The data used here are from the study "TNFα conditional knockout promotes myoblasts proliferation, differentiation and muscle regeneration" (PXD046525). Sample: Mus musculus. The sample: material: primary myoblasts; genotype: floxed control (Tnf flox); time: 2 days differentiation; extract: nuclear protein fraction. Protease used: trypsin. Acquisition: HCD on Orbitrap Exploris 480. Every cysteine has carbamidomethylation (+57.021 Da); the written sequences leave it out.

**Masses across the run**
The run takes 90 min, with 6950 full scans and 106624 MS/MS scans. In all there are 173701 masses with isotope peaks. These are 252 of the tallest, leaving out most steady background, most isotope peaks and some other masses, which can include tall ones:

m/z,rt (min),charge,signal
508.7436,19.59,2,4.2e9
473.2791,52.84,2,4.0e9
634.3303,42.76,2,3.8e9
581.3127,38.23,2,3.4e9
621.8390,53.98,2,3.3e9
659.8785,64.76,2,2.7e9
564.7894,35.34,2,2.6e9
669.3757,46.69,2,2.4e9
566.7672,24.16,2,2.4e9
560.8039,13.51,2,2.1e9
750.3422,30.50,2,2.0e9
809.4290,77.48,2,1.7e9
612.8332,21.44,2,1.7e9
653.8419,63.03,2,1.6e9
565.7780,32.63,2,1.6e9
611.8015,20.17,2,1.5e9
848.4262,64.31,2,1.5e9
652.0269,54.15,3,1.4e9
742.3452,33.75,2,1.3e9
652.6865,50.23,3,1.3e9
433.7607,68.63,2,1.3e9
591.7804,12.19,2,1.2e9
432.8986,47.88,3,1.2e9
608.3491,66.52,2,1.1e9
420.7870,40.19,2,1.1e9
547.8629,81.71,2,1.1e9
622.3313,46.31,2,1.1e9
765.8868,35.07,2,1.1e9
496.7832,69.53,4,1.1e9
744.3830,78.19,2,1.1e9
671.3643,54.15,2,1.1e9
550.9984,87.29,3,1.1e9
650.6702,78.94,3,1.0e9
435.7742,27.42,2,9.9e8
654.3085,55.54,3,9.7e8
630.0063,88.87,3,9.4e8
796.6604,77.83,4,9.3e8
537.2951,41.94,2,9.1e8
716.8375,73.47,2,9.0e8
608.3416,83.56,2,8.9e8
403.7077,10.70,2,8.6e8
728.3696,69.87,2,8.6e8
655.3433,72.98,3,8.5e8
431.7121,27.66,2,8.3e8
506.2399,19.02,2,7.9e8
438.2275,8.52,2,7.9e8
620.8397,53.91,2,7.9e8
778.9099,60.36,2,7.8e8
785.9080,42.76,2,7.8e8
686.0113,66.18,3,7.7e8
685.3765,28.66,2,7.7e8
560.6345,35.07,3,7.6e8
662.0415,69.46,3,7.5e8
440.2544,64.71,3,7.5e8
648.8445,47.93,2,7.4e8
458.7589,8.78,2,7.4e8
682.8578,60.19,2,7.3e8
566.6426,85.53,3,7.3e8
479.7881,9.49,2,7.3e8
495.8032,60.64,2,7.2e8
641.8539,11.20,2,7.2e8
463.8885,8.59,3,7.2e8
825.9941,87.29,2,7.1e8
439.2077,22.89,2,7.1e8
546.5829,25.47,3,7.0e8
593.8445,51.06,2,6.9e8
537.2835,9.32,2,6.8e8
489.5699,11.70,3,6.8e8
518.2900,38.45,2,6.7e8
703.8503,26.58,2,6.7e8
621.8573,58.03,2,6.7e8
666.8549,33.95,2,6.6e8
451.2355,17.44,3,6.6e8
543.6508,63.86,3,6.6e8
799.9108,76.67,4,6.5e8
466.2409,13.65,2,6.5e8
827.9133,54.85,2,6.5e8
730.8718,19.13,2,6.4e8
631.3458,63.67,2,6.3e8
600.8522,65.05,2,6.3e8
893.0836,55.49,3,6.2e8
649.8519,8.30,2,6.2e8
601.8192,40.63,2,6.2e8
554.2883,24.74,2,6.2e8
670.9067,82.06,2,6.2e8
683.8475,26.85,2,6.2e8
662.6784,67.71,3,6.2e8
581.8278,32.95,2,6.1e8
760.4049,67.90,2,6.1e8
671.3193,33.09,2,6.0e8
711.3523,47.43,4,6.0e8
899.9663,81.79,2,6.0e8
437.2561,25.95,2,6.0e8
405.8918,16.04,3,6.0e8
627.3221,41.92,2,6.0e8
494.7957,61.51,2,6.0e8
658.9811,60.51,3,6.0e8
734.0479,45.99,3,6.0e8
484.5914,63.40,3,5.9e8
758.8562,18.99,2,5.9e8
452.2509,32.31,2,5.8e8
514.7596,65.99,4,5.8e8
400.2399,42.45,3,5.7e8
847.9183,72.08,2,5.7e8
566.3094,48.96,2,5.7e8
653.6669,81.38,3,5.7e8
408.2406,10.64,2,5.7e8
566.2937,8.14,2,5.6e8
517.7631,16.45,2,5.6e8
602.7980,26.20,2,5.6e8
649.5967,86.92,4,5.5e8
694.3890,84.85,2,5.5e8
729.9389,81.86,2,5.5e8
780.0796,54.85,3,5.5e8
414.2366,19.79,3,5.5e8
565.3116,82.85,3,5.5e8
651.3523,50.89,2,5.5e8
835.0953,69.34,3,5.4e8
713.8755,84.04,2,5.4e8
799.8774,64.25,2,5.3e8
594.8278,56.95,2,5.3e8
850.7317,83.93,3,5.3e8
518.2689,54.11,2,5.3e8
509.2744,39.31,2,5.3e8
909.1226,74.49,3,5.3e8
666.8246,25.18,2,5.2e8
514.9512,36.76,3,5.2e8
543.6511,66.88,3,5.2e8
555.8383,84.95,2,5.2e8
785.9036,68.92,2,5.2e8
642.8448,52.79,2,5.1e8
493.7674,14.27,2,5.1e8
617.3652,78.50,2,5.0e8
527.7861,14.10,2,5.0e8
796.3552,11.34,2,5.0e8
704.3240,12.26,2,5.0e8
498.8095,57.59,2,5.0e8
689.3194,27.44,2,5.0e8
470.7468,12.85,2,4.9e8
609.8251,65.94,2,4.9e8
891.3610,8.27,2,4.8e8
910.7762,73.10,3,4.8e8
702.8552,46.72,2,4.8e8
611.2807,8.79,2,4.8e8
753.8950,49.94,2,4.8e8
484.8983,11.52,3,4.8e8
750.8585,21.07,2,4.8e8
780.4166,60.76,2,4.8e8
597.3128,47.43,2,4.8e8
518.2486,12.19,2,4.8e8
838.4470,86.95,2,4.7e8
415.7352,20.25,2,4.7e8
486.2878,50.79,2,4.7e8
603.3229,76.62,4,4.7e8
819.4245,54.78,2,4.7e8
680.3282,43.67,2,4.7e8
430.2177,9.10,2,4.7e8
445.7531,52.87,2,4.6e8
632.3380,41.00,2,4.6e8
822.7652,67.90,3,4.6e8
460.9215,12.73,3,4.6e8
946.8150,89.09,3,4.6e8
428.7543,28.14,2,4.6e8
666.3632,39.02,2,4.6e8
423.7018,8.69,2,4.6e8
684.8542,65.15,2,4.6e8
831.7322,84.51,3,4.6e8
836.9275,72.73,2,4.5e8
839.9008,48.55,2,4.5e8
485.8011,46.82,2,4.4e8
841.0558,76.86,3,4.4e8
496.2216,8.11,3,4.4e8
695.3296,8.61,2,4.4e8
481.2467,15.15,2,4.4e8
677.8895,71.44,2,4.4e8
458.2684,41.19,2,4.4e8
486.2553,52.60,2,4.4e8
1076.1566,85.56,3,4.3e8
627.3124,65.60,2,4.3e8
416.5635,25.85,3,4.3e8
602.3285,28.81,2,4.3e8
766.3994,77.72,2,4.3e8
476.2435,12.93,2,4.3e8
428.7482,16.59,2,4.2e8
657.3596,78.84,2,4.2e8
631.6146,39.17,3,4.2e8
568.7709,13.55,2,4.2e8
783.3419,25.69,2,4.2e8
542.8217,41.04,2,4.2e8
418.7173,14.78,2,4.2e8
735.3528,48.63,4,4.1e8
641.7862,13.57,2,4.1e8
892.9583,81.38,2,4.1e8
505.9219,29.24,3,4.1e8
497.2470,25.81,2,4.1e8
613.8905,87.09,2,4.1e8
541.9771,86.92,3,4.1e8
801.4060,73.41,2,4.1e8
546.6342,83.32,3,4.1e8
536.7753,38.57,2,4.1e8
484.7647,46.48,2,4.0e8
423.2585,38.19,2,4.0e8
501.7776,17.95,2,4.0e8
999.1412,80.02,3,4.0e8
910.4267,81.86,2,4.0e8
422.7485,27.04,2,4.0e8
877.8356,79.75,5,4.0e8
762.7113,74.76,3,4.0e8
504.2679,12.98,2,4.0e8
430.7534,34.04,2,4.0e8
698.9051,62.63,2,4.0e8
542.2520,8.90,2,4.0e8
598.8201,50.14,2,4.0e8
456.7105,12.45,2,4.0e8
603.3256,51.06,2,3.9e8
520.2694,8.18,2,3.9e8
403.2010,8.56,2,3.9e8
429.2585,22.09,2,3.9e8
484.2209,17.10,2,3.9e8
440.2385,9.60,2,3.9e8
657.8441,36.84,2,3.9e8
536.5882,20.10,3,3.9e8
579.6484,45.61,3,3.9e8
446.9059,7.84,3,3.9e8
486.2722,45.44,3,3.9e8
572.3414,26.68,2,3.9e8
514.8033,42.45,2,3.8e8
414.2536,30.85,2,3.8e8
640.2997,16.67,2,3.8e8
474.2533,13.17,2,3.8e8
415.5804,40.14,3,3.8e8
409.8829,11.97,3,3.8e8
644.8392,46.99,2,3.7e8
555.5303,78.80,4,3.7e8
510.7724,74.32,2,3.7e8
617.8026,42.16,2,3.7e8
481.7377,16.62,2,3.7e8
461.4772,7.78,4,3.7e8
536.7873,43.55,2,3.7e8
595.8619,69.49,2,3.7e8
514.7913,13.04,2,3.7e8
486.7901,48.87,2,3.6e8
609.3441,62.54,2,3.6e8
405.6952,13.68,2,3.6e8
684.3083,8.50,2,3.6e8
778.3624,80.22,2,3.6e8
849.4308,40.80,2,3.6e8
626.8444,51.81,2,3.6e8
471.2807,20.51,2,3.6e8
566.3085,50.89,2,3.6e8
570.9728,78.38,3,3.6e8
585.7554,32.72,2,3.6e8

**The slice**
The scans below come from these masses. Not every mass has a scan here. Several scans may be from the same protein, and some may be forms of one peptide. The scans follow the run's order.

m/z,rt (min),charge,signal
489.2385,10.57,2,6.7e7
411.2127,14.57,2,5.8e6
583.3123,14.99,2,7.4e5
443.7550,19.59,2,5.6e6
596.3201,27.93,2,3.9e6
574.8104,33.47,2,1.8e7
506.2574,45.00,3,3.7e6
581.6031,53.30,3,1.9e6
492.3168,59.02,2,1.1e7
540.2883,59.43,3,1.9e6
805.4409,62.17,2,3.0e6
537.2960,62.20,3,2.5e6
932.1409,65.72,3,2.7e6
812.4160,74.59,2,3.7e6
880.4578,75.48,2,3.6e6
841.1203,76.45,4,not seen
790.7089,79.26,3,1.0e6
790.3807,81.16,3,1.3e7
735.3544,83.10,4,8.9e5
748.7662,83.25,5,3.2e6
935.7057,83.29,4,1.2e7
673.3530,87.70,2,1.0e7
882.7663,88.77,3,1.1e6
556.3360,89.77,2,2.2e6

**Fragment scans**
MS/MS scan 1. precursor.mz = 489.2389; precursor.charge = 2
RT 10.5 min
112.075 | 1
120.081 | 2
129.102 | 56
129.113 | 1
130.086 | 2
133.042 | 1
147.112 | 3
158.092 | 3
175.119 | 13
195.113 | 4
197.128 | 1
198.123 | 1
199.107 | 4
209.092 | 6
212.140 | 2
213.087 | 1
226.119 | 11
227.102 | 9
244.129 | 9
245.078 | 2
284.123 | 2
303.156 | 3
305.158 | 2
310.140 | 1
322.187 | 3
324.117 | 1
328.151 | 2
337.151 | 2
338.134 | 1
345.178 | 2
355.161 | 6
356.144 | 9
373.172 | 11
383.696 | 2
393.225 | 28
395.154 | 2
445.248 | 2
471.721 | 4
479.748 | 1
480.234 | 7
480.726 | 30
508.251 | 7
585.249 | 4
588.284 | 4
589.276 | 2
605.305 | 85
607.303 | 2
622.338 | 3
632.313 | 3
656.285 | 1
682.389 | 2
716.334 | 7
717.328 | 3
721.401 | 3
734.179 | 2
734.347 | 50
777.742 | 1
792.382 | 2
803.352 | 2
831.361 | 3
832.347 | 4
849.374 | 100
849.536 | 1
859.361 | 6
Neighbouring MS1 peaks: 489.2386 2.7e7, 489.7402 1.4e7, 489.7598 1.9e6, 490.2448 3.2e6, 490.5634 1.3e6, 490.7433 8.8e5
Explained peaks:
  175.119 y1 +R
  322.187 y2 +F
  393.225 y3 +A
  508.251 y4 +D
  605.305 y5 +P
  303.156 y5^2
  734.347 y6 +E
  849.374 y7 +D
  244.129 b2 +KD
  373.172 b3 +E
  585.249 b5 +PD
  656.285 b6 +A
  803.352 b7 +F
  158.092 y1-NH3
  305.158 y2-NH3
  716.334 y6-H2O
  831.361 y7-H2O
  832.347 y7-NH3
  226.119 b2-H2O
  227.102 b2-NH3
  355.161 b3-H2O
  356.144 b3-NH3
  284.123 b5-H2O^2
  345.178 a3
  480.234 p-H2O^2
  480.726 p-NH3^2
  213.087 internal-PD
  245.078 internal-DE
  120.081 immonium F
  129.113 immonium R
Top candidate: KDEPDAFR [very high, 99%]
Source protein: Prolyl 4-hydroxylase subunit alpha-1 (P4ha1, Q60715)

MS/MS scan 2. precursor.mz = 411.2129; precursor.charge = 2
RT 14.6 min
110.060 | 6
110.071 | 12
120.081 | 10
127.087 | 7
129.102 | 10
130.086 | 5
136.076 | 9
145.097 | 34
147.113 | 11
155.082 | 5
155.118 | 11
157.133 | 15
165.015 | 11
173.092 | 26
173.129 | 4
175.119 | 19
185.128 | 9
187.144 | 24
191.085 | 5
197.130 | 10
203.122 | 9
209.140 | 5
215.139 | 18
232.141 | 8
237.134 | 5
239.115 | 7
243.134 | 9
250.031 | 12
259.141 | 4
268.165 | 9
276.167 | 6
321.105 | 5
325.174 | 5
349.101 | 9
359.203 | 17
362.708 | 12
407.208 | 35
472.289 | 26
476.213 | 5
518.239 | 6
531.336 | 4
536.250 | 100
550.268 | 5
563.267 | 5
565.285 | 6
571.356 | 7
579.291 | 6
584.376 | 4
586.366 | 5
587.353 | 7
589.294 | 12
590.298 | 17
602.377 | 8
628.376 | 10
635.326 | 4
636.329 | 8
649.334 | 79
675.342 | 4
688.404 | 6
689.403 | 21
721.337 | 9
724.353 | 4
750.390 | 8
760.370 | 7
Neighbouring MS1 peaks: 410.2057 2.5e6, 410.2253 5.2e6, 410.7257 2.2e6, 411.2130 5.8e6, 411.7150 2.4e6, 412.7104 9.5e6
Explained peaks:
  175.119 y1 +R
  276.167 y2 +T
  407.208 y3 +M
  536.250 y4 +E
  649.334 y5 +I
  325.174 y5^2
  173.092 b2 +AT
  259.141 y2-NH3
  518.239 y4-H2O
  155.082 b2-H2O
  268.165 b3-H2O
  145.097 a2
  187.144 internal-TI-CO
  197.130 internal-TI-H2O
  215.139 internal-TI
  243.134 internal-IE
Top candidate: ATIEMTR [very high, 99%]
Source protein: Mitochondrial inner membrane protein OXA1L (Oxa1l, Q8BGA9)

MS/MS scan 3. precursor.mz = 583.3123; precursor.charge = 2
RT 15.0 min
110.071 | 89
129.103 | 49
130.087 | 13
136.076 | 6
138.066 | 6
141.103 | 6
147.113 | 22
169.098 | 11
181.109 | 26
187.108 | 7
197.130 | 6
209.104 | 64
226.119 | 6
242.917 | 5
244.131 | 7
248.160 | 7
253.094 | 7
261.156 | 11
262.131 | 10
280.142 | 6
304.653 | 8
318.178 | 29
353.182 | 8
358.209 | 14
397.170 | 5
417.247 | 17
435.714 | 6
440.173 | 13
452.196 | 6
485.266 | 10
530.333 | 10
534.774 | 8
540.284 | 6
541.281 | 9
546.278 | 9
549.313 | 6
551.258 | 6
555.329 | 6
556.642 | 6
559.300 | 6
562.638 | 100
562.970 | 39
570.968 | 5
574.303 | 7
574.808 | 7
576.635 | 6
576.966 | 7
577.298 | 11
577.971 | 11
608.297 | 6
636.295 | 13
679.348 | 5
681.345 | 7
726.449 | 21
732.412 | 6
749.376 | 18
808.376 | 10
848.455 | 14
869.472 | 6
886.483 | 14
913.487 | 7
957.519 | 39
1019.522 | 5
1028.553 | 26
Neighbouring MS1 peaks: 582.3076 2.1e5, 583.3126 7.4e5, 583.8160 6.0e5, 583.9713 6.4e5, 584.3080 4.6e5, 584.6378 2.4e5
Explained peaks:
  147.113 y1 +K
  261.156 y2 +N
  318.178 y3 +G
  417.247 y4 +V
  530.333 y5 +L
  726.449 y7 +PV
  886.483 y8 +C
  957.519 y9 +A
  1028.553 y10 +A
  209.104 b2 +HA
  280.142 b3 +A
  440.173 b4 +C
  636.295 b6 +PV
  749.376 b7 +L
  848.455 b8 +V
  1019.522 b10 +GN
  129.103 y1-H2O
  130.087 y1-NH3
  244.131 y2-NH3
  262.131 b3-H2O
  181.109 a2
  608.297 a6
  574.303 p-H2O^2
  574.808 p-NH3^2
  197.130 internal-PV
  110.071 immonium H
Top candidate: HAACPVLVGNK [very high, 99%]
Source protein: Prolyl 4-hydroxylase subunit alpha-1 (P4ha1, Q60715)

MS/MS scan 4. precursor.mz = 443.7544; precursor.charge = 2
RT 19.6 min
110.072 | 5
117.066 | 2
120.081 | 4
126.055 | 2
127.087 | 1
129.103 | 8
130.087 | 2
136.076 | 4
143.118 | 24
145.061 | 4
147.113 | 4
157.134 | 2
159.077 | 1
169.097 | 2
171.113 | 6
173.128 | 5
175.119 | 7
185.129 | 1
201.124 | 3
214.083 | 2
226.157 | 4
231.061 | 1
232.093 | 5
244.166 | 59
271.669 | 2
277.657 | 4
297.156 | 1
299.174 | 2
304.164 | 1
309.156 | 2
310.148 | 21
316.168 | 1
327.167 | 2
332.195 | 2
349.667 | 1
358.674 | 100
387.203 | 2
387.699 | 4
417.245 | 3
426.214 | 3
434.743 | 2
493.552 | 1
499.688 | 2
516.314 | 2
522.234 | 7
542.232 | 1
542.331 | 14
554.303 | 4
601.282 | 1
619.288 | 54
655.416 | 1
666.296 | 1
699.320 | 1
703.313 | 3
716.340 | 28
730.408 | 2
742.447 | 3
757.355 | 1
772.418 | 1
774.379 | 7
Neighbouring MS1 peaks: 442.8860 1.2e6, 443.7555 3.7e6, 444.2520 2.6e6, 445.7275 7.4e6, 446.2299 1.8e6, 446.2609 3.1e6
Explained peaks:
  147.113 y1 +K
  332.195 y3 +GQ
  542.331 y5 +PL
  271.669 y5^2
  655.416 y6 +L
  742.447 y7 +S
  145.061 b2 +SG
  232.093 b3 +S
  129.103 y1-H2O
  130.087 y1-NH3
  214.083 b3-H2O
  327.167 b4-H2O
  117.066 a2
Top candidate: SGSLPLGQK [high, 90%]
Source protein: Ankyrin repeat and LEM domain-containing protein 2 (Ankle2, Q6P1H6)

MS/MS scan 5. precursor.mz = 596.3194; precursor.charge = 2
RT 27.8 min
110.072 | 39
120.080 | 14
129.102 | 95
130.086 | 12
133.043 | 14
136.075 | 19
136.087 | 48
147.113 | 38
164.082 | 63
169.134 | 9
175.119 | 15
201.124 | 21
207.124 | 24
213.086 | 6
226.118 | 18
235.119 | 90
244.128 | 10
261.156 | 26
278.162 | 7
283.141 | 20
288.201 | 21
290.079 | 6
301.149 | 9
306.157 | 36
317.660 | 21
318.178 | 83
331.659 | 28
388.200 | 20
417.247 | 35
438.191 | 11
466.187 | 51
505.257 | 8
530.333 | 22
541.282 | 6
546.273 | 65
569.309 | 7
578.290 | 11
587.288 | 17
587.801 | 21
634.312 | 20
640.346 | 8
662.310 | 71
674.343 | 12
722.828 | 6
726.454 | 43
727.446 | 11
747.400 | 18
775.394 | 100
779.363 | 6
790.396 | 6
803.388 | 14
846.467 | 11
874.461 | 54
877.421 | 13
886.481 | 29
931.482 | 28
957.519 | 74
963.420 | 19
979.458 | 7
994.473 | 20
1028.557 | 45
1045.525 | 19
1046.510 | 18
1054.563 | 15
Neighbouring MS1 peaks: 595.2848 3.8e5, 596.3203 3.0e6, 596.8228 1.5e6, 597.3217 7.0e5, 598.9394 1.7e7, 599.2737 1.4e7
Against scan 3, this peptide measures about 26.01 Da heavier. Shared peaks include scan 3's y2, y3, y4, y5, y7, y8, y9 and y10. Moved by the same mass: that scan's b2 to 235.119, b3 to 306.157, b4 to 466.187, b6 to 662.310, b7 to 775.394.
Explained peaks:
  147.113 y1 +K
  261.156 y2 +N
  318.178 y3 +G
  417.247 y4 +V
  530.333 y5 +L
  726.454 y7 +PV
  886.481 y8 +C
  957.519 y9 +A
  1028.557 y10 +A
  164.082 b1 +(+26.02)-H
  235.119 b2 +A
  306.157 b3 +A
  466.187 b4 +C
  662.310 b6 +PV
  331.659 b6^2
  775.394 b7 +L
  388.200 b7^2
  874.461 b8 +V
  931.482 b9 +G
  1045.525 b10 +N
  129.102 y1-H2O
  130.086 y1-NH3
  244.128 y2-NH3
  301.149 y3-NH3
  136.087 a1
  207.124 a2
  278.162 a3
  438.191 a4
  634.312 a6
  747.400 a7
  846.467 a8
  587.801 p-NH3^2
  110.072 immonium H
  133.043 immonium C(cam)
Top candidate: (+26.02)-HAACPVLVGNK [high, 85%]
Source protein: Prolyl 4-hydroxylase subunit alpha-1 (P4ha1, Q60715)

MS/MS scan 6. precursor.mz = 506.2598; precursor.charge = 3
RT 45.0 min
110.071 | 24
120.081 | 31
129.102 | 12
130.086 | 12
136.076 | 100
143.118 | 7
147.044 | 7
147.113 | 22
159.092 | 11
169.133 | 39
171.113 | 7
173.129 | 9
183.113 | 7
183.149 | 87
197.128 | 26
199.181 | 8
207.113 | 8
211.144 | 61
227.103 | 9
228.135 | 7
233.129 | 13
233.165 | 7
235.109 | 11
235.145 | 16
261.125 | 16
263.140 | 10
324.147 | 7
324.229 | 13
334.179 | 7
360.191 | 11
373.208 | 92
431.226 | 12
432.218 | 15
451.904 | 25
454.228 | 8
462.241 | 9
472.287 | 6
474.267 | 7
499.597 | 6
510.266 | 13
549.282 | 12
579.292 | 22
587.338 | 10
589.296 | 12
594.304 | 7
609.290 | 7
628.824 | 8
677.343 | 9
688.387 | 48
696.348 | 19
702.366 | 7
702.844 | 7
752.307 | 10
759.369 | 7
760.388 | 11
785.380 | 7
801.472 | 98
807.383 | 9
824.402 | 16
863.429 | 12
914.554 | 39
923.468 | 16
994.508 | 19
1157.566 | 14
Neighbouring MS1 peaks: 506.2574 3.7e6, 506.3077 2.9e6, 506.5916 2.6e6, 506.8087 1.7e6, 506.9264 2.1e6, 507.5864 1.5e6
Explained peaks:
  147.113 y1 +K
  373.208 y3 +PE
  510.266 y4 +H
  696.348 y5 +W
  824.402 y6 +Q
  923.468 y7 +V
  462.241 y7^2
  994.508 y8 +A
  1157.566 y9 +Y
  579.292 y9^2
  628.824 y10^2 +V
  677.343 y11^2 +P
  451.904 y11^3
  261.125 b2 +YP
  360.191 b3 +V
  129.102 y1-H2O
  130.086 y1-NH3
  807.383 y6-NH3
  233.129 a2
  334.179 internal-VYA
  431.226 internal-PVYA
  110.071 immonium H
  136.076 immonium Y
  159.092 immonium W
Top candidate: YPVYAVQWHPEK [very high, 99%]
Source protein: Gamma-glutamyl hydrolase (Ggh, Q9Z0L8)

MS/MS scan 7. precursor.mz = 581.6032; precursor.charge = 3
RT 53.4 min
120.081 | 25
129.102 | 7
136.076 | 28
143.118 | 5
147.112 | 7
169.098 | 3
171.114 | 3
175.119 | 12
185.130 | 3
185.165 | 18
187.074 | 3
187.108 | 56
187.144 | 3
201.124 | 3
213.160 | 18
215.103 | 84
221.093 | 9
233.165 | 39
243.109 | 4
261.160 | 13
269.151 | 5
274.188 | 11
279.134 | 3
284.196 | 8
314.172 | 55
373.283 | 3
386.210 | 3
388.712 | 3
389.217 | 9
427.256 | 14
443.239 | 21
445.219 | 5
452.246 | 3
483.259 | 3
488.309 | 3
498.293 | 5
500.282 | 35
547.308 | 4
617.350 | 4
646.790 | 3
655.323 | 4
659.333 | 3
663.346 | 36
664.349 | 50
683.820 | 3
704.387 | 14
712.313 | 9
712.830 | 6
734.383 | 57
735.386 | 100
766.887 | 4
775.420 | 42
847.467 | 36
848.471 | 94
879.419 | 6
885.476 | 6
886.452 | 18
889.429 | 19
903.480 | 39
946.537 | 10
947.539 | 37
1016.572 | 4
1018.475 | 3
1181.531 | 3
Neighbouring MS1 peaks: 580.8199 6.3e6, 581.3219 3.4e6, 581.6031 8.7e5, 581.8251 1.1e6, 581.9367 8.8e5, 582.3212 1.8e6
Explained peaks:
  175.119 y1 +R
  655.323 y5
  889.429 y7 +PH
  445.219 y7^2
  1018.475 y8 +E
  1181.531 y9 +Y
  683.820 y11^2 +GQ
  712.313 y12^2 +G
  221.093 b2 +YG
  646.790 y10-NH3^2
  120.081 immonium F
  136.076 immonium Y
Top candidate: YGVGGQYEPHFDFAR [high, 90%]
Source protein: Prolyl 4-hydroxylase subunit alpha-1 (P4ha1, Q60715)

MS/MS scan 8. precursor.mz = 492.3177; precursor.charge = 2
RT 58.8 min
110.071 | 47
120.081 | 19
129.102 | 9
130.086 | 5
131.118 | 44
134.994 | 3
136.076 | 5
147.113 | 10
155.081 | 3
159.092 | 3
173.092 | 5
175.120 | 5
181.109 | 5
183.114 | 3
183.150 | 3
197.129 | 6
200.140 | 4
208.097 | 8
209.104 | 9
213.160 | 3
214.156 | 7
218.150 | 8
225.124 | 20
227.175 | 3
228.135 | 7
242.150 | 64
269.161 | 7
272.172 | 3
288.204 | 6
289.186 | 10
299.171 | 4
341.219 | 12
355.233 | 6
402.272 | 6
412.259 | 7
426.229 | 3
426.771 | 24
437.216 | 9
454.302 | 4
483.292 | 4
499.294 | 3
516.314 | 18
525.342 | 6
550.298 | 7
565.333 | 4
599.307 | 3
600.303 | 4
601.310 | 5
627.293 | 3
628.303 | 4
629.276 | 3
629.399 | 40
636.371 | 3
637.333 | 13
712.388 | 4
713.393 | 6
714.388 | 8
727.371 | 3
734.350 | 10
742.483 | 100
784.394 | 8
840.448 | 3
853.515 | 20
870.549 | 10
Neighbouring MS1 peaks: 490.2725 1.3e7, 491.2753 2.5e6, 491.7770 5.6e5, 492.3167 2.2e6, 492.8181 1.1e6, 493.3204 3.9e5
Explained peaks:
  147.113 y1 +K
  218.150 y2 +A
  289.186 y3 +A
  402.272 y4 +L
  516.314 y5 +N
  629.399 y6 +L
  742.483 y7 +I
  870.549 y8 +Q
  242.150 b2 +LQ
  355.233 b3 +I
  129.102 y1-H2O
  130.086 y1-NH3
  200.140 y2-H2O
  853.515 y8-NH3
  225.124 b2-NH3
  565.333 b5-NH3
  214.156 a2
  227.175 internal-IL
  228.135 internal-LN
  299.171 internal-NLA
  341.219 internal-ILN
  412.259 internal-LNLA
  454.302 internal-ILNL
Top candidate: LQILNLAAK [very high, 99%]
Source protein: AP-3 complex subunit beta-1 (Ap3b1, Q9Z1T1)
Likely interfering peptide: EAFSLFDR/2 at m/z 492.74, with y1 175.120, y3 437.216, y4 550.298, y5 637.333, y6 784.394

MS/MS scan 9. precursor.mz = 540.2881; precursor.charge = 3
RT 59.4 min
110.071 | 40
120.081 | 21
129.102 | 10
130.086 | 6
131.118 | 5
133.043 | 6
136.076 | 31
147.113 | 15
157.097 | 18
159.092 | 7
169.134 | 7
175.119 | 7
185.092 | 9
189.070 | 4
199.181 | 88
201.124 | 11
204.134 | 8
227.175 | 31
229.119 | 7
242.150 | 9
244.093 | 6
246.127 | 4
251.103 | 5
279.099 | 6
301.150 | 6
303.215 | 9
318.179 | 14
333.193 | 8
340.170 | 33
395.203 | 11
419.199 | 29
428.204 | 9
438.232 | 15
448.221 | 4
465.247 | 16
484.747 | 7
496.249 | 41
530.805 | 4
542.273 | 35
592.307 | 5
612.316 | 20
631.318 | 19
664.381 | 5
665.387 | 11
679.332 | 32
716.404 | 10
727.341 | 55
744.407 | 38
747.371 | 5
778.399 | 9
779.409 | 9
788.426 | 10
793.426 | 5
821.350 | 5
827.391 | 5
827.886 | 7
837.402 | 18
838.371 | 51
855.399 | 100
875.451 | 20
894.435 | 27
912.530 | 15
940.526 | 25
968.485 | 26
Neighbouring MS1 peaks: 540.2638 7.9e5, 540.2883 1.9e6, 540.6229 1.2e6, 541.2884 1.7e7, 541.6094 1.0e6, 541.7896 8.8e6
Explained peaks:
  175.119 y1 +R
  395.203 y3 +YG
  542.273 y4 +F
  679.332 y5 +H
  340.170 y5^2
  778.399 y6 +V
  875.451 y7 +P
  438.232 y7^2
  631.318 b5
  744.407 b6 +L
  940.526 b8 +PV
  912.530 a8
  110.071 immonium H
  120.081 immonium F
  136.076 immonium Y
Top candidate: RPEFTLPVHFYGR [very high, 99%]
Source protein: Glycogen phosphorylase, muscle form (Pygm, Q9WUB3)

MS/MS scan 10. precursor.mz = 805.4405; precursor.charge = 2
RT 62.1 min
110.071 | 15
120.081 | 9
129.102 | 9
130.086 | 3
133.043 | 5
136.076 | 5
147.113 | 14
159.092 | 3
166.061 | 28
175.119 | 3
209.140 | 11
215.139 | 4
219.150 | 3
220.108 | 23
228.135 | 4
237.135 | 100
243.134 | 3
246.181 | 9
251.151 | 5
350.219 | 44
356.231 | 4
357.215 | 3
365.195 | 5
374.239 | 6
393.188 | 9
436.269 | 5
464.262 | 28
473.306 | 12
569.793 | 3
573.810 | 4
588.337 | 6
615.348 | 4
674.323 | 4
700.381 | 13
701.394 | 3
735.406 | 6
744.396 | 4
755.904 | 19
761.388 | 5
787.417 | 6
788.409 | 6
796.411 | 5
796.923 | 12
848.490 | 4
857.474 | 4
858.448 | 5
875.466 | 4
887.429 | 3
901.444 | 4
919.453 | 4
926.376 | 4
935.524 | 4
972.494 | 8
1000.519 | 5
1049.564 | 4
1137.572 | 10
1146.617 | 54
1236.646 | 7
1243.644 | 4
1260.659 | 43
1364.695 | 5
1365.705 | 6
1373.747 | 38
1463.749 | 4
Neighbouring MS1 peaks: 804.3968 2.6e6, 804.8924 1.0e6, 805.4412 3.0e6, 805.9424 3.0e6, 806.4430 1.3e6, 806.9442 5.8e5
Explained peaks:
  147.113 y1 +K
  246.181 y2 +V
  374.239 y3 +Q
  473.306 y4 +V
  588.337 y5 +D
  735.406 y6 +F
  848.490 y7 +L
  935.524 y8 +S
  1049.564 y9 +N
  1146.617 y10 +P
  573.810 y10^2
  1260.659 y11 +N
  1373.747 y12 +I
  755.904 y13^2 +H
  237.135 b2 +VH
  350.219 b3 +I
  464.262 b4 +N
  875.466 b8
  1137.572 b10 +FD
  1236.646 b11 +V
  1364.695 b12 +Q
  1463.749 b13 +V
  129.102 y1-H2O
  130.086 y1-NH3
  356.231 y3-H2O
  357.215 y3-NH3
  1243.644 y11-NH3
  857.474 b8-H2O
  858.448 b8-NH3
  209.140 a2
  436.269 a4
  796.923 p-NH3^2
  228.135 internal-IN
  251.151 internal-HI
  365.195 internal-HIN
  110.071 immonium H
  120.081 immonium F
  1365.705 b12 13C
Top candidate: VHINPNSLFDVQVK [very high, 99%]
Source protein: Glycogen phosphorylase, muscle form (Pygm, Q9WUB3)

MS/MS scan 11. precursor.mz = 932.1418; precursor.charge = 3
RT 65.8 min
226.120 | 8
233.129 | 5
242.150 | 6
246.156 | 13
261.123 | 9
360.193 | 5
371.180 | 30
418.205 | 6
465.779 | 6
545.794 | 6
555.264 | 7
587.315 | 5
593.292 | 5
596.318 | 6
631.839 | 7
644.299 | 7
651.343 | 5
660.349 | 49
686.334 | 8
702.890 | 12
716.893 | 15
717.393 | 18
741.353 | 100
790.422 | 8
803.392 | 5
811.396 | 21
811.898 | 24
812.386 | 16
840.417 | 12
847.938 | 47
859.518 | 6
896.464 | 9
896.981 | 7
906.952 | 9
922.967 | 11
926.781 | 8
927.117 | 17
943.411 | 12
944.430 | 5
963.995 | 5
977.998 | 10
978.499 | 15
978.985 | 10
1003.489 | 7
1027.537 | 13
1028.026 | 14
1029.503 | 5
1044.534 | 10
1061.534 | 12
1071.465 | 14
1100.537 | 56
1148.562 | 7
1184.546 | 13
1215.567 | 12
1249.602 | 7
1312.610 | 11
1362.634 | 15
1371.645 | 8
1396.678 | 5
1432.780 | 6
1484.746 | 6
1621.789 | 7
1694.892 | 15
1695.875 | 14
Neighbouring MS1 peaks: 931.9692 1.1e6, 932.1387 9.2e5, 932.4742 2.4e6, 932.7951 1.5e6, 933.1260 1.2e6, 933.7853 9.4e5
Explained peaks:
  246.156 y2 +AR
  418.205 y4 +GD
  644.299 y6 +PE
  741.353 y7 +P
  371.180 y7^2
  840.417 y8 +V
  1003.489 y9 +Y
  1100.537 y10 +P
  1215.567 y11 +D
  1362.634 y12 +F
  859.518 b7
  465.779 b8^2 +A
  545.794 b9^2 +C
  596.318 b10^2 +T
  631.839 b11^2 +A
  660.349 b12^2 +G
  1432.780 b13 +I
  716.893 b13^2
  790.422 b14^2 +F
  847.938 b15^2 +D
  896.464 b16^2 +P
  977.998 b17^2 +Y
  1027.537 b18^2 +V
  587.315 b10-H2O^2
  651.343 b12-H2O^2
  233.129 internal-PY-CO
  242.150 internal-AGI
  261.123 internal-PY
  360.193 internal-PYV
  717.393 b13^2 13C
  978.499 b17^2 13C
Top candidate: LERPIHLACTAGIFDPYVPPEGDAR [very high, 99%]
Source protein: Large ribosomal subunit protein mL45 (Mrpl45, Q9D0Q7)

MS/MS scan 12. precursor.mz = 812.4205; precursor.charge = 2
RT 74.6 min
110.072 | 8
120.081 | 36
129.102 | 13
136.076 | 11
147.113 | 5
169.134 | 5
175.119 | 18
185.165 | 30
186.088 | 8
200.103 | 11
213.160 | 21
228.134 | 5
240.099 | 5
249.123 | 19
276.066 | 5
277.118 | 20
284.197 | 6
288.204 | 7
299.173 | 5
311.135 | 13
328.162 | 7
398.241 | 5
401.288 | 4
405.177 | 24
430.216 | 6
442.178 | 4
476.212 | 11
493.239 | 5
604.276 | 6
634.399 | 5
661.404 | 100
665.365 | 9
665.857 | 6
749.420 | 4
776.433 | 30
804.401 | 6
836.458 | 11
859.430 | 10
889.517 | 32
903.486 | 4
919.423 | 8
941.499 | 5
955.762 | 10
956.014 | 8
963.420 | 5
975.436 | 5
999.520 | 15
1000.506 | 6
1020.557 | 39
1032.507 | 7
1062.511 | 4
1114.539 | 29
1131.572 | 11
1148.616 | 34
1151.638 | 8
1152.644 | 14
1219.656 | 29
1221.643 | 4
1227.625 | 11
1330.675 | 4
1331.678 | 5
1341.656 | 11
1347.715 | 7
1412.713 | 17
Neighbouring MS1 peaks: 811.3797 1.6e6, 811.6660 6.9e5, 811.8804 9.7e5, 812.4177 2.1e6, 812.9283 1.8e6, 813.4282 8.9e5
Explained peaks:
  175.119 y1 +R
  288.204 y2 +I
  401.288 y3 +L
  661.404 y5 +PY
  776.433 y6 +D
  889.517 y7 +L
  1020.557 y8 +M
  1148.616 y9 +Q
  1219.656 y10 +A
  1347.715 y11 +Q
  277.118 b2 +FE
  405.177 b3 +Q
  476.212 b4 +A
  604.276 b5 +Q
  963.420 b8 +MLD
  1330.675 y11-NH3
  249.123 a2
  200.103 internal-QA
  328.162 internal-QAQ
  120.081 immonium F
  136.076 immonium Y
  1331.678 y11-NH3 13C
Top candidate: FEQAQMLDPYLIR [high, 90%]
Source protein: Anaphase-promoting complex subunit 7 (Anapc7, Q9WVM3)

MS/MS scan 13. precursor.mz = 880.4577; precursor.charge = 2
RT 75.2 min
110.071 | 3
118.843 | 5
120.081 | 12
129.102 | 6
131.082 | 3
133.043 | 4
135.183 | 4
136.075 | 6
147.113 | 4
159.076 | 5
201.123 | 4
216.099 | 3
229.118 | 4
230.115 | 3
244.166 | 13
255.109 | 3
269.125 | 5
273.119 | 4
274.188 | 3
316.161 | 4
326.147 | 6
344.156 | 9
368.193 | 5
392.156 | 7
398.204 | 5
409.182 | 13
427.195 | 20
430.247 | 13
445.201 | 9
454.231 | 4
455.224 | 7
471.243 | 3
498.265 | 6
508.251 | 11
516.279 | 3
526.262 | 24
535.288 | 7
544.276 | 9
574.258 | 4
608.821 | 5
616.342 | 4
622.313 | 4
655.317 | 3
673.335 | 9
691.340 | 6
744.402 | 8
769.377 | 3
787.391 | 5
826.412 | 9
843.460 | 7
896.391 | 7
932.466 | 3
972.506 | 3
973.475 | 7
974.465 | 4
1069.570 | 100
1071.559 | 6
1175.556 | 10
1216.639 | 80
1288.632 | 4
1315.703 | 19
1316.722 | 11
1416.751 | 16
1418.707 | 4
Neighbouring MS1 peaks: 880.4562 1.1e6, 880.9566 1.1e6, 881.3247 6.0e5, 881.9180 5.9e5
Explained peaks:
  147.113 y1 +K
  244.166 y2 +P
  430.247 y3 +W
  616.342 y5 +SV
  744.402 y7 +GA
  843.460 y8 +V
  972.506 y9 +E
  1069.570 y10 +P
  535.288 y10^2
  1216.639 y11 +F
  608.821 y11^2
  1315.703 y12 +V
  1416.751 y13 +T
  159.076 b2 +SA
  216.099 b3 +G
  273.119 b4 +G
  344.156 b5 +A
  445.201 b6 +T
  544.276 b7 +V
  691.340 b8 +F
  129.102 y1-H2O
  255.109 b4-H2O
  326.147 b5-H2O
  427.195 b6-H2O
  526.262 b7-H2O
  673.335 b8-H2O
  131.082 a2
  316.161 a5
  516.279 a7
  201.123 internal-TV
  229.118 internal-EV
  230.115 internal-GAT
  454.231 internal-PEVGA
  120.081 immonium F
Top candidate: SAGGATVFPEVGASVWPK [very high, 99%]
Source protein: Prolyl 4-hydroxylase subunit alpha-1 (P4ha1, Q60715)

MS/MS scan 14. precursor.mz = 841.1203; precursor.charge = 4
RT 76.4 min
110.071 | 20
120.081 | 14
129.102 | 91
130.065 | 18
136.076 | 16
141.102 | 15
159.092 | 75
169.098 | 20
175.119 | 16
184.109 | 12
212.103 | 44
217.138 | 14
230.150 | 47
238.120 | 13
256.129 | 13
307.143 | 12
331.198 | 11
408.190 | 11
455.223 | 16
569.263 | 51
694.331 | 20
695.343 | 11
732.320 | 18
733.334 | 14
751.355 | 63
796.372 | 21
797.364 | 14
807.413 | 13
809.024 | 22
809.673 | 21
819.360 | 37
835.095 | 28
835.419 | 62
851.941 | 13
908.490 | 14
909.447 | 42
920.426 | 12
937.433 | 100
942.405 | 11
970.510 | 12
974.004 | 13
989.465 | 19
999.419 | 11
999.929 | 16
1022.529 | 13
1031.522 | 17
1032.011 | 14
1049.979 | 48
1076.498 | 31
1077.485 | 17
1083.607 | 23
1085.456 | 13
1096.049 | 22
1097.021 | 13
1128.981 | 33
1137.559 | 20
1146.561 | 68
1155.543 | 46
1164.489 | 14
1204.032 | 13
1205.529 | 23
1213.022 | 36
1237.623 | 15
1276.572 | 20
Explained peaks:
  175.119 y1 +R
  569.263 y4 +PCH
  732.320 y5 +Y
  819.360 y6 +S
  989.465 y8 +GL
  1076.498 y9 +S
  1205.529 y10 +E
  1276.572 y11 +A
  695.343 y12^2 +L
  999.419 y17^2
  1085.456 y19^2 +AT
  1128.981 y20^2 +S
  1164.489 y21^2 +A
  1213.022 y22^2 +P
  809.024 y22^3
  694.331 b5
  751.355 b6 +G
  937.433 b7 +W
  733.334 b6-H2O
  141.102 internal-PA-CO
  169.098 internal-PA
  238.120 internal-PAS-H2O
  256.129 internal-PAS
  110.071 immonium H
  136.076 immonium Y
  159.092 immonium W
Top candidate: HQLWEGWPASATDDSMCLAESGLSYPCHR [very high, 99%]
Source protein: FAS-associated factor 1 (Faf1, P54731)

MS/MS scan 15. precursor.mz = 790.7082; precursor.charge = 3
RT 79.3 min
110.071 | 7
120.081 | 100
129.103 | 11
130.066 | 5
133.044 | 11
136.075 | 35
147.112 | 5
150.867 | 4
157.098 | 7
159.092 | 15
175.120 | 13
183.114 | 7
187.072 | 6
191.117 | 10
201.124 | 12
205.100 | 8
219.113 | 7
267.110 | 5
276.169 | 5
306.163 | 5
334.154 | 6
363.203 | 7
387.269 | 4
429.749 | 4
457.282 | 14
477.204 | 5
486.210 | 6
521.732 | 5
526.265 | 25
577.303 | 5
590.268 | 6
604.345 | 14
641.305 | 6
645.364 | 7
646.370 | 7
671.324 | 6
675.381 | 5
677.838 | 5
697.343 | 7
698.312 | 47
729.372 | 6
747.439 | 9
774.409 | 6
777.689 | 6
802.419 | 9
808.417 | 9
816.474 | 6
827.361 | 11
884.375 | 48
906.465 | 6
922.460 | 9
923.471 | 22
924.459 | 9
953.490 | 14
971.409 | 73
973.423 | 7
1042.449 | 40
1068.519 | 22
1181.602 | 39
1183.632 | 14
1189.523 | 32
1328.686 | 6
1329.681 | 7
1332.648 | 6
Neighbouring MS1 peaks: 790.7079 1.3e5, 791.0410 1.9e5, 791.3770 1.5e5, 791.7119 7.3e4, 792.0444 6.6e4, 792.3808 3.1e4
Explained peaks:
  175.120 y1 +R
  276.169 y2 +T
  363.203 y3 +S
  526.265 y4 +Y
  641.305 y5 +D
  698.312 y6 +G
  827.361 y7 +E
  884.375 y8 +G
  971.409 y9 +S
  486.210 y9^2
  1042.449 y10 +A
  521.732 y10^2
  1189.523 y11 +F
  457.282 b5
  604.345 b6 +F
  953.490 b8 +WY
  1068.519 b9 +N(+0.98)
  1181.602 b10 +L
  1328.686 b11 +F
  477.204 y9-H2O^2
  187.072 internal-GE
  191.117 internal-FA-CO
  219.113 internal-FA
  306.163 internal-FW-CO
  334.154 internal-FW
  120.081 immonium F
  136.075 immonium Y
  159.092 immonium W
  1329.681 b11 13C
Top candidate: KGTAVFWYN(+0.98)LFASGEGDYSTR [very high, 99%]
Source protein: Prolyl 4-hydroxylase subunit alpha-1 (P4ha1, Q60715)

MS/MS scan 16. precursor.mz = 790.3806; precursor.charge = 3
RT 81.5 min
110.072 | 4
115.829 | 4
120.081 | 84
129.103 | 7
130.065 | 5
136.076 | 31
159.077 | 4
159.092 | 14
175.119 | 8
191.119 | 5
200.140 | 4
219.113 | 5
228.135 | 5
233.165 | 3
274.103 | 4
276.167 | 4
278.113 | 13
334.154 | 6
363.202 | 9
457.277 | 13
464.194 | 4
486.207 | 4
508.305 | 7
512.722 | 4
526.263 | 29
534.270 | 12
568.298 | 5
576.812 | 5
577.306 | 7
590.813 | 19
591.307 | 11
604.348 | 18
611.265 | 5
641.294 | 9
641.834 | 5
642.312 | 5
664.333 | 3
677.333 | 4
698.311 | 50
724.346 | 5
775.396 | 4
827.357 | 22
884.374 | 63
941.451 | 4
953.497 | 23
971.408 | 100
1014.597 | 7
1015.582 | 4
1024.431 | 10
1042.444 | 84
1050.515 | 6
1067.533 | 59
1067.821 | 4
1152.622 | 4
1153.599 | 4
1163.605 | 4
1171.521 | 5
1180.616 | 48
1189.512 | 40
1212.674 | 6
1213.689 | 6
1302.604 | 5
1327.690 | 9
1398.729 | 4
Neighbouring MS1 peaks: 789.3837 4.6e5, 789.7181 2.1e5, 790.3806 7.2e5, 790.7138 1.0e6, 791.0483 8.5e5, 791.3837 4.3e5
Relative to scan 15, the neutral mass is about 0.98 Da lighter. Recurring here: that scan's y5, y6, y7, y8, y9, y9^2, y10 and y11. Moved by the same mass: that scan's b9 to 1067.533, b10 to 1180.616, b11 to 1327.690.
Explained peaks:
  175.119 y1 +R
  276.167 y2 +T
  363.202 y3 +S
  526.263 y4 +Y
  641.294 y5 +D
  698.311 y6 +G
  827.357 y7 +E
  884.374 y8 +G
  971.408 y9 +S
  486.207 y9^2
  1042.444 y10 +A
  1189.512 y11 +F
  1302.604 y12 +L
  457.277 b5
  604.348 b6 +F
  953.497 b8 +WY
  1067.533 b9 +N
  534.270 b9^2
  1180.616 b10 +L
  590.813 b10^2
  1327.690 b11 +F
  1398.729 b12 +A
  1024.431 y10-H2O
  512.722 y10-H2O^2
  1050.515 b9-NH3
  1163.605 b10-NH3
  1152.622 a10
  159.077 internal-GT
  191.119 internal-FA-CO
  200.140 internal-NL-CO
  219.113 internal-FA
  228.135 internal-NL
  274.103 internal-SGE
  278.113 internal-YN
  334.154 internal-FW
  464.194 internal-WYN
  611.265 internal-FWYN
  120.081 immonium F
  136.076 immonium Y
  159.092 immonium W
Top candidate: KGTAVFWYNLFASGEGDYSTR [very high, 99%]
Source protein: Prolyl 4-hydroxylase subunit alpha-1 (P4ha1, Q60715)

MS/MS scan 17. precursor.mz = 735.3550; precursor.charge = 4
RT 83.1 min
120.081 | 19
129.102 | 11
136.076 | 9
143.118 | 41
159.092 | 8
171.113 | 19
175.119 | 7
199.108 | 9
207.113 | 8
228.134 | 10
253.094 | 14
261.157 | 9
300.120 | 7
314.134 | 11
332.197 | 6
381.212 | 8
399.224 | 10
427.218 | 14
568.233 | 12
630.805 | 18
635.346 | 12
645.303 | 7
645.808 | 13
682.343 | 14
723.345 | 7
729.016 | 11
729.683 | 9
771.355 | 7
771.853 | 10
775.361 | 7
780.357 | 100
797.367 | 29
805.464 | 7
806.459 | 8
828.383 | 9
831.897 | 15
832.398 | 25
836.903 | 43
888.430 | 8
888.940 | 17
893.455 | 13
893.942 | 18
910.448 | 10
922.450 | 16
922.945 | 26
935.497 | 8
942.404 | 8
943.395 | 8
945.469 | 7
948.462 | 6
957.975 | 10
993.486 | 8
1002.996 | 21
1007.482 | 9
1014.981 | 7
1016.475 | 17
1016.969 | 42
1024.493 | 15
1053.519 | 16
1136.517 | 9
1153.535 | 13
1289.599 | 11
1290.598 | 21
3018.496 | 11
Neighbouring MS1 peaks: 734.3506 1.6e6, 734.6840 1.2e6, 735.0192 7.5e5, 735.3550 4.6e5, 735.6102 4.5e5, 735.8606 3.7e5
Explained peaks:
  381.212 y3 +FSK
  682.343 y6 +DSV
  797.367 y7 +D
  910.448 y8 +L
  1024.493 y9 +N
  1153.535 y10 +E
  945.469 y17^2
  253.094 b2 +DH
  568.233 b5 +SVE
  630.805 b11^2
  780.357 b14^2 +PSD
  836.903 b15^2 +I
  893.455 b16^2 +L
  957.975 b17^2 +E
  1014.981 b18^2 +N
  129.102 y1-H2O
  1007.482 y9-NH3
  1136.517 y10-NH3
  888.430 y16-NH3^2
  771.355 b14-H2O^2
  771.853 b14-NH3^2
  828.383 b15-NH3^2
  228.134 internal-NL
  300.120 internal-PSD
  120.081 immonium F
Top candidate: DHSVEPLRDPNPSDILENLDDSVFSK [high, 90%]
Source protein: Male-specific lethal 1 homolog (Msl1, Q6PDM1)

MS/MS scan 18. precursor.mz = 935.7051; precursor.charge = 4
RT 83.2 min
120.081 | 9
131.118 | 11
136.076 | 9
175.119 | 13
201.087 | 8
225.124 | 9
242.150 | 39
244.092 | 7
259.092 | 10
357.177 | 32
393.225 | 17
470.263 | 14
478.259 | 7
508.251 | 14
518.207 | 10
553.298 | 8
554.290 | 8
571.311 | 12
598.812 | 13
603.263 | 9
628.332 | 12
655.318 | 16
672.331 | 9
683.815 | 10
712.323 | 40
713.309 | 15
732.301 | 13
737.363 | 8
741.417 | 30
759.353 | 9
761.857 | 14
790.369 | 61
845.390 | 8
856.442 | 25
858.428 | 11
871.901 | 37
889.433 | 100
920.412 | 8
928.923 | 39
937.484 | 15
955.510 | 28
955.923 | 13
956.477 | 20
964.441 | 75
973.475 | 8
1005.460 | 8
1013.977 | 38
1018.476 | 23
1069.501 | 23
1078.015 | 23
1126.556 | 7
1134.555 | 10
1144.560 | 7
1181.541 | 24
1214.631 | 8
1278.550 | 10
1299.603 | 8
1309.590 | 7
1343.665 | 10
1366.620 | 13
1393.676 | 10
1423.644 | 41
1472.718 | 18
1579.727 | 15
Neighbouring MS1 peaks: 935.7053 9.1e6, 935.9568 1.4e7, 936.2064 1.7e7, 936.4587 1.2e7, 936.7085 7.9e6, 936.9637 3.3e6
Against scan 7, the neutral mass is about 1997.00 Da heavier. Recurring here: scan 7's y1, y5, y7, y8, y9, y11^2 and y12^2.
Explained peaks:
  175.119 y1 +R
  393.225 y3 +FA
  508.251 y4 +D
  655.318 y5 +F
  889.433 y7 +PH
  1018.476 y8 +E
  1181.541 y9 +Y
  1309.590 y10 +Q
  1366.620 y11 +G
  683.815 y11^2
  1423.644 y12 +G
  712.323 y12^2
  761.857 y13^2 +V
  1579.727 y14 +G
  790.369 y14^2
  871.901 y15^2 +Y
  928.923 y16^2 +N
  964.441 y17^2 +A
  1013.977 y18^2 +V
  1078.015 y19^2 +Q
  1134.555 y20^2 +L
  242.150 b2 +IQ
  357.177 b3 +D
  470.263 b4 +L
  571.311 b5 +T
  628.332 b6 +G
  741.417 b7 +L
  856.442 b8 +D
  955.510 b9 +V
  1214.631 b12 +STA
  1343.665 b13 +E
  1472.718 b14 +E
  920.412 y16-NH3^2
  955.923 y17-NH3^2
  1005.460 y18-NH3^2
  1069.501 y19-NH3^2
  225.124 b2-NH3
  553.298 b5-H2O
  1126.556 b11-NH3
  201.087 internal-AE
  244.092 internal-QD
  259.092 internal-EE
  120.081 immonium F
  136.076 immonium Y
Top candidate: IQDLTGLDVSTAEELQVANYGVGGQYEPHFDFAR [very high, 99%]
Source protein: Prolyl 4-hydroxylase subunit alpha-1 (P4ha1, Q60715)

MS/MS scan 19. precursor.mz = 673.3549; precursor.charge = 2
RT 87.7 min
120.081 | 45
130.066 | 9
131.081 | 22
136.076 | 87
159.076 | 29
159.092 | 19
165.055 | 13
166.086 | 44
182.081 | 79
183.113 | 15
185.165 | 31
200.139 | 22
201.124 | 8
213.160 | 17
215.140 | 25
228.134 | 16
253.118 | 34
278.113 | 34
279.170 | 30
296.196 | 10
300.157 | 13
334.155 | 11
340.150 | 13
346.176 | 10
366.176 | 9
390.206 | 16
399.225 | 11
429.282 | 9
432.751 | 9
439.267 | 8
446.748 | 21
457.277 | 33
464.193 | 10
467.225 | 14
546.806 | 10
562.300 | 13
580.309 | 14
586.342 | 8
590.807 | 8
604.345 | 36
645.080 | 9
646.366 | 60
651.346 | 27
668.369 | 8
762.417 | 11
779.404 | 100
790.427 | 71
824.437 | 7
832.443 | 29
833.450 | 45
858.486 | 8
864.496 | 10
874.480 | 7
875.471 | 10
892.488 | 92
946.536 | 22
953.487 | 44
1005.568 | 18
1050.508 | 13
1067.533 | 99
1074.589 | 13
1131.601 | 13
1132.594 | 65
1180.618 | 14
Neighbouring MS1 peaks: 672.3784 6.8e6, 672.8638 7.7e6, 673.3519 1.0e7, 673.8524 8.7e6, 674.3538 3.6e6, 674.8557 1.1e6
Relative to scan 16, this peptide measures about 1023.42 Da lighter. The peaks in common include that scan's b5, b6, b8, b9, b10 and b10^2. Moved by the same mass: that scan's y11 to 166.086 (y1 here).
Explained peaks:
  166.086 y1 +F
  279.170 y2 +L
  457.277 b5
  604.345 b6 +F
  790.427 b7 +W
  953.487 b8 +Y
  1067.533 b9 +N
  1180.618 b10 +L
  590.807 b10^2
  439.267 b5-H2O
  1050.508 b9-NH3
  429.282 a5
  464.193 internal-WYN
  120.081 immonium F
  136.076 immonium Y
  159.092 immonium W
Top candidate: KGTAVFWYNLF [very high, 99%]
Source protein: Prolyl 4-hydroxylase subunit alpha-1 (P4ha1, Q60715)

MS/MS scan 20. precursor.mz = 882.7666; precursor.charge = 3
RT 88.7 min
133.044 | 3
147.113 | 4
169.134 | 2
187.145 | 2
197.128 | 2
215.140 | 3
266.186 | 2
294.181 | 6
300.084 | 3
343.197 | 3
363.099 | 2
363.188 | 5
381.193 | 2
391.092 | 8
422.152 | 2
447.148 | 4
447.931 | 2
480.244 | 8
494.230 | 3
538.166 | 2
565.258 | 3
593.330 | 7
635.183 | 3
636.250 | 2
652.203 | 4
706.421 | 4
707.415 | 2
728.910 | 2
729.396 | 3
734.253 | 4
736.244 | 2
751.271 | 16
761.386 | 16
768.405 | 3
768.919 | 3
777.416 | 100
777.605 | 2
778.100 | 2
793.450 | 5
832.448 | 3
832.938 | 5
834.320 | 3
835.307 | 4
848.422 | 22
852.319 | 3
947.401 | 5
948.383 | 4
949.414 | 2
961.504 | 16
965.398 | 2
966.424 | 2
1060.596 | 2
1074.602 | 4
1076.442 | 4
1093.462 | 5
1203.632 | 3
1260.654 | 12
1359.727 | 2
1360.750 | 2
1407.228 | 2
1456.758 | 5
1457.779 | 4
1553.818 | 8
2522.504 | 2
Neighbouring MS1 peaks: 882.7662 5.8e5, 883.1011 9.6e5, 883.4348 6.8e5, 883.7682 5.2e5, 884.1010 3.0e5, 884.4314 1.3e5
Explained peaks:
  147.113 y1 +K
  363.188 y3 +SE
  494.230 y4 +M
  565.258 y5 +A
  761.386 y7 +PV
  381.193 y7^2
  848.422 y8 +S
  961.504 y9 +L
  1074.602 y10 +L
  1203.632 y11 +E
  1260.654 y12 +G
  1359.727 y13 +V
  1456.758 y14 +P
  1553.818 y15 +P
  777.416 y15^2
  391.092 b3 +DDC
  538.166 b4 +F
  652.203 b5 +N
  751.271 b6 +V
  852.319 b7 +T
  965.398 b8 +L
  1093.462 b9 +Q
  768.405 y15-H2O^2
  832.448 y16-H2O^2
  832.938 y16-NH3^2
  635.183 b5-NH3
  734.253 b6-NH3
  834.320 b7-H2O
  835.307 b7-NH3
  947.401 b8-H2O
  948.383 b8-NH3
  1076.442 b9-NH3
  363.099 a3
  169.134 internal-PV-CO
  187.145 internal-TL-CO
  197.128 internal-PV
  215.140 internal-TL
  294.181 internal-PPV
  343.197 internal-TLQ
  422.152 internal-CFN
  480.244 internal-PPVGE
  593.330 internal-PPVGEL
  133.044 immonium C(cam)
Top candidate: DDCFNVTLQPPVGELLSPVAMSEK [very high, 99%]
Source protein: AP-3 complex subunit beta-1 (Ap3b1, Q9Z1T1)

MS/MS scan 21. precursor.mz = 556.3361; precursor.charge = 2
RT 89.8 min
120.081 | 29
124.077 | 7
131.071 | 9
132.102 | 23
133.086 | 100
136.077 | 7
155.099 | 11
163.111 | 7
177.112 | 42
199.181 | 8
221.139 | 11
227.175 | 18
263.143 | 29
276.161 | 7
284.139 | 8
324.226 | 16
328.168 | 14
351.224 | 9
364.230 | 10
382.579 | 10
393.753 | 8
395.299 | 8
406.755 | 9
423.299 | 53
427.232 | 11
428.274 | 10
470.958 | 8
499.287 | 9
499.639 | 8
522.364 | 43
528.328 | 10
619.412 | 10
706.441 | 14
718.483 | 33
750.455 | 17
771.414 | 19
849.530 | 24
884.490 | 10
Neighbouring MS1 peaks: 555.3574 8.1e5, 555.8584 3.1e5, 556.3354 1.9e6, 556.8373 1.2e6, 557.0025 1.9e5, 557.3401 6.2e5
Explained peaks:
  132.102 y1 +L
  263.143 y2 +M
  423.299 b4
  522.364 b5 +V
  619.412 b6 +P
  718.483 b7 +V
  849.530 b8 +M
  395.299 a4
  324.226 internal-PII
  328.168 internal-PVM
Top candidate: VPIIVPVMML [very high, 99%]
Source protein: AP-3 complex subunit beta-1 (Ap3b1, Q9Z1T1)

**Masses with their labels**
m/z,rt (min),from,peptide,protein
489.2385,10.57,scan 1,KDEPDAFR,P4ha1
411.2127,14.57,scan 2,ATIEMTR,Oxa1l
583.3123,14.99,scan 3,HAACPVLVGNK,P4ha1
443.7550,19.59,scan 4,SGSLPLGQK,Ankle2
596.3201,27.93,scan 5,(+26.02)-HAACPVLVGNK,P4ha1
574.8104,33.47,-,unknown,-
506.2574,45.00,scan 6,YPVYAVQWHPEK,Ggh
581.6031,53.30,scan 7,YGVGGQYEPHFDFAR,P4ha1
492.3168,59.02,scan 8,LQILNLAAK,Ap3b1
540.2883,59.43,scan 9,RPEFTLPVHFYGR,Pygm
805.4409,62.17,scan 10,VHINPNSLFDVQVK,Pygm
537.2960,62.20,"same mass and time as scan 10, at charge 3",VHINPNSLFDVQVK,Pygm
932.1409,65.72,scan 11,LERPIHLACTAGIFDPYVPPEGDAR,Mrpl45
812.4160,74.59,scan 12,FEQAQMLDPYLIR,Anapc7
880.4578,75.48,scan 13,SAGGATVFPEVGASVWPK,P4ha1
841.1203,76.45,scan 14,HQLWEGWPASATDDSMCLAESGLSYPCHR,Faf1
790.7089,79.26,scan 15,KGTAVFWYN(+0.98)LFASGEGDYSTR,P4ha1
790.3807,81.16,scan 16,KGTAVFWYNLFASGEGDYSTR,P4ha1
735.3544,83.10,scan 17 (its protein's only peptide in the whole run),DHSVEPLRDPNPSDILENLDDSVFSK,Msl1 (rests on one peptide)
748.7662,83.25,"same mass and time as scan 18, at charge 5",IQDLTGLDVSTAEELQVANYGVGGQYEPHFDFAR,P4ha1
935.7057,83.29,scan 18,IQDLTGLDVSTAEELQVANYGVGGQYEPHFDFAR,P4ha1
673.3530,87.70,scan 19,KGTAVFWYNLF,P4ha1
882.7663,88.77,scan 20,DDCFNVTLQPPVGELLSPVAMSEK,Ap3b1
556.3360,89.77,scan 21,VPIIVPVMML,Ap3b1

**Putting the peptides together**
- Scans 1, 3, 5, 7, 13, 15, 16, 18 and 19: 7 peptides of Prolyl 4-hydroxylase subunit alpha-1 (P4ha1, Q60715). These scans cover residues 401-442 and 461-510 of its 534 residues.
- Scans 8, 20 and 21: 3 peptides of AP-3 complex subunit beta-1 (Ap3b1, Q9Z1T1). These scans cover residues 144-153, 535-543 and 979-1002 of its 1105 residues.
- Scans 9 and 10: 2 peptides of Glycogen phosphorylase, muscle form (Pygm, Q9WUB3). These scans cover residues 194-206 and 556-569 of its 842 residues.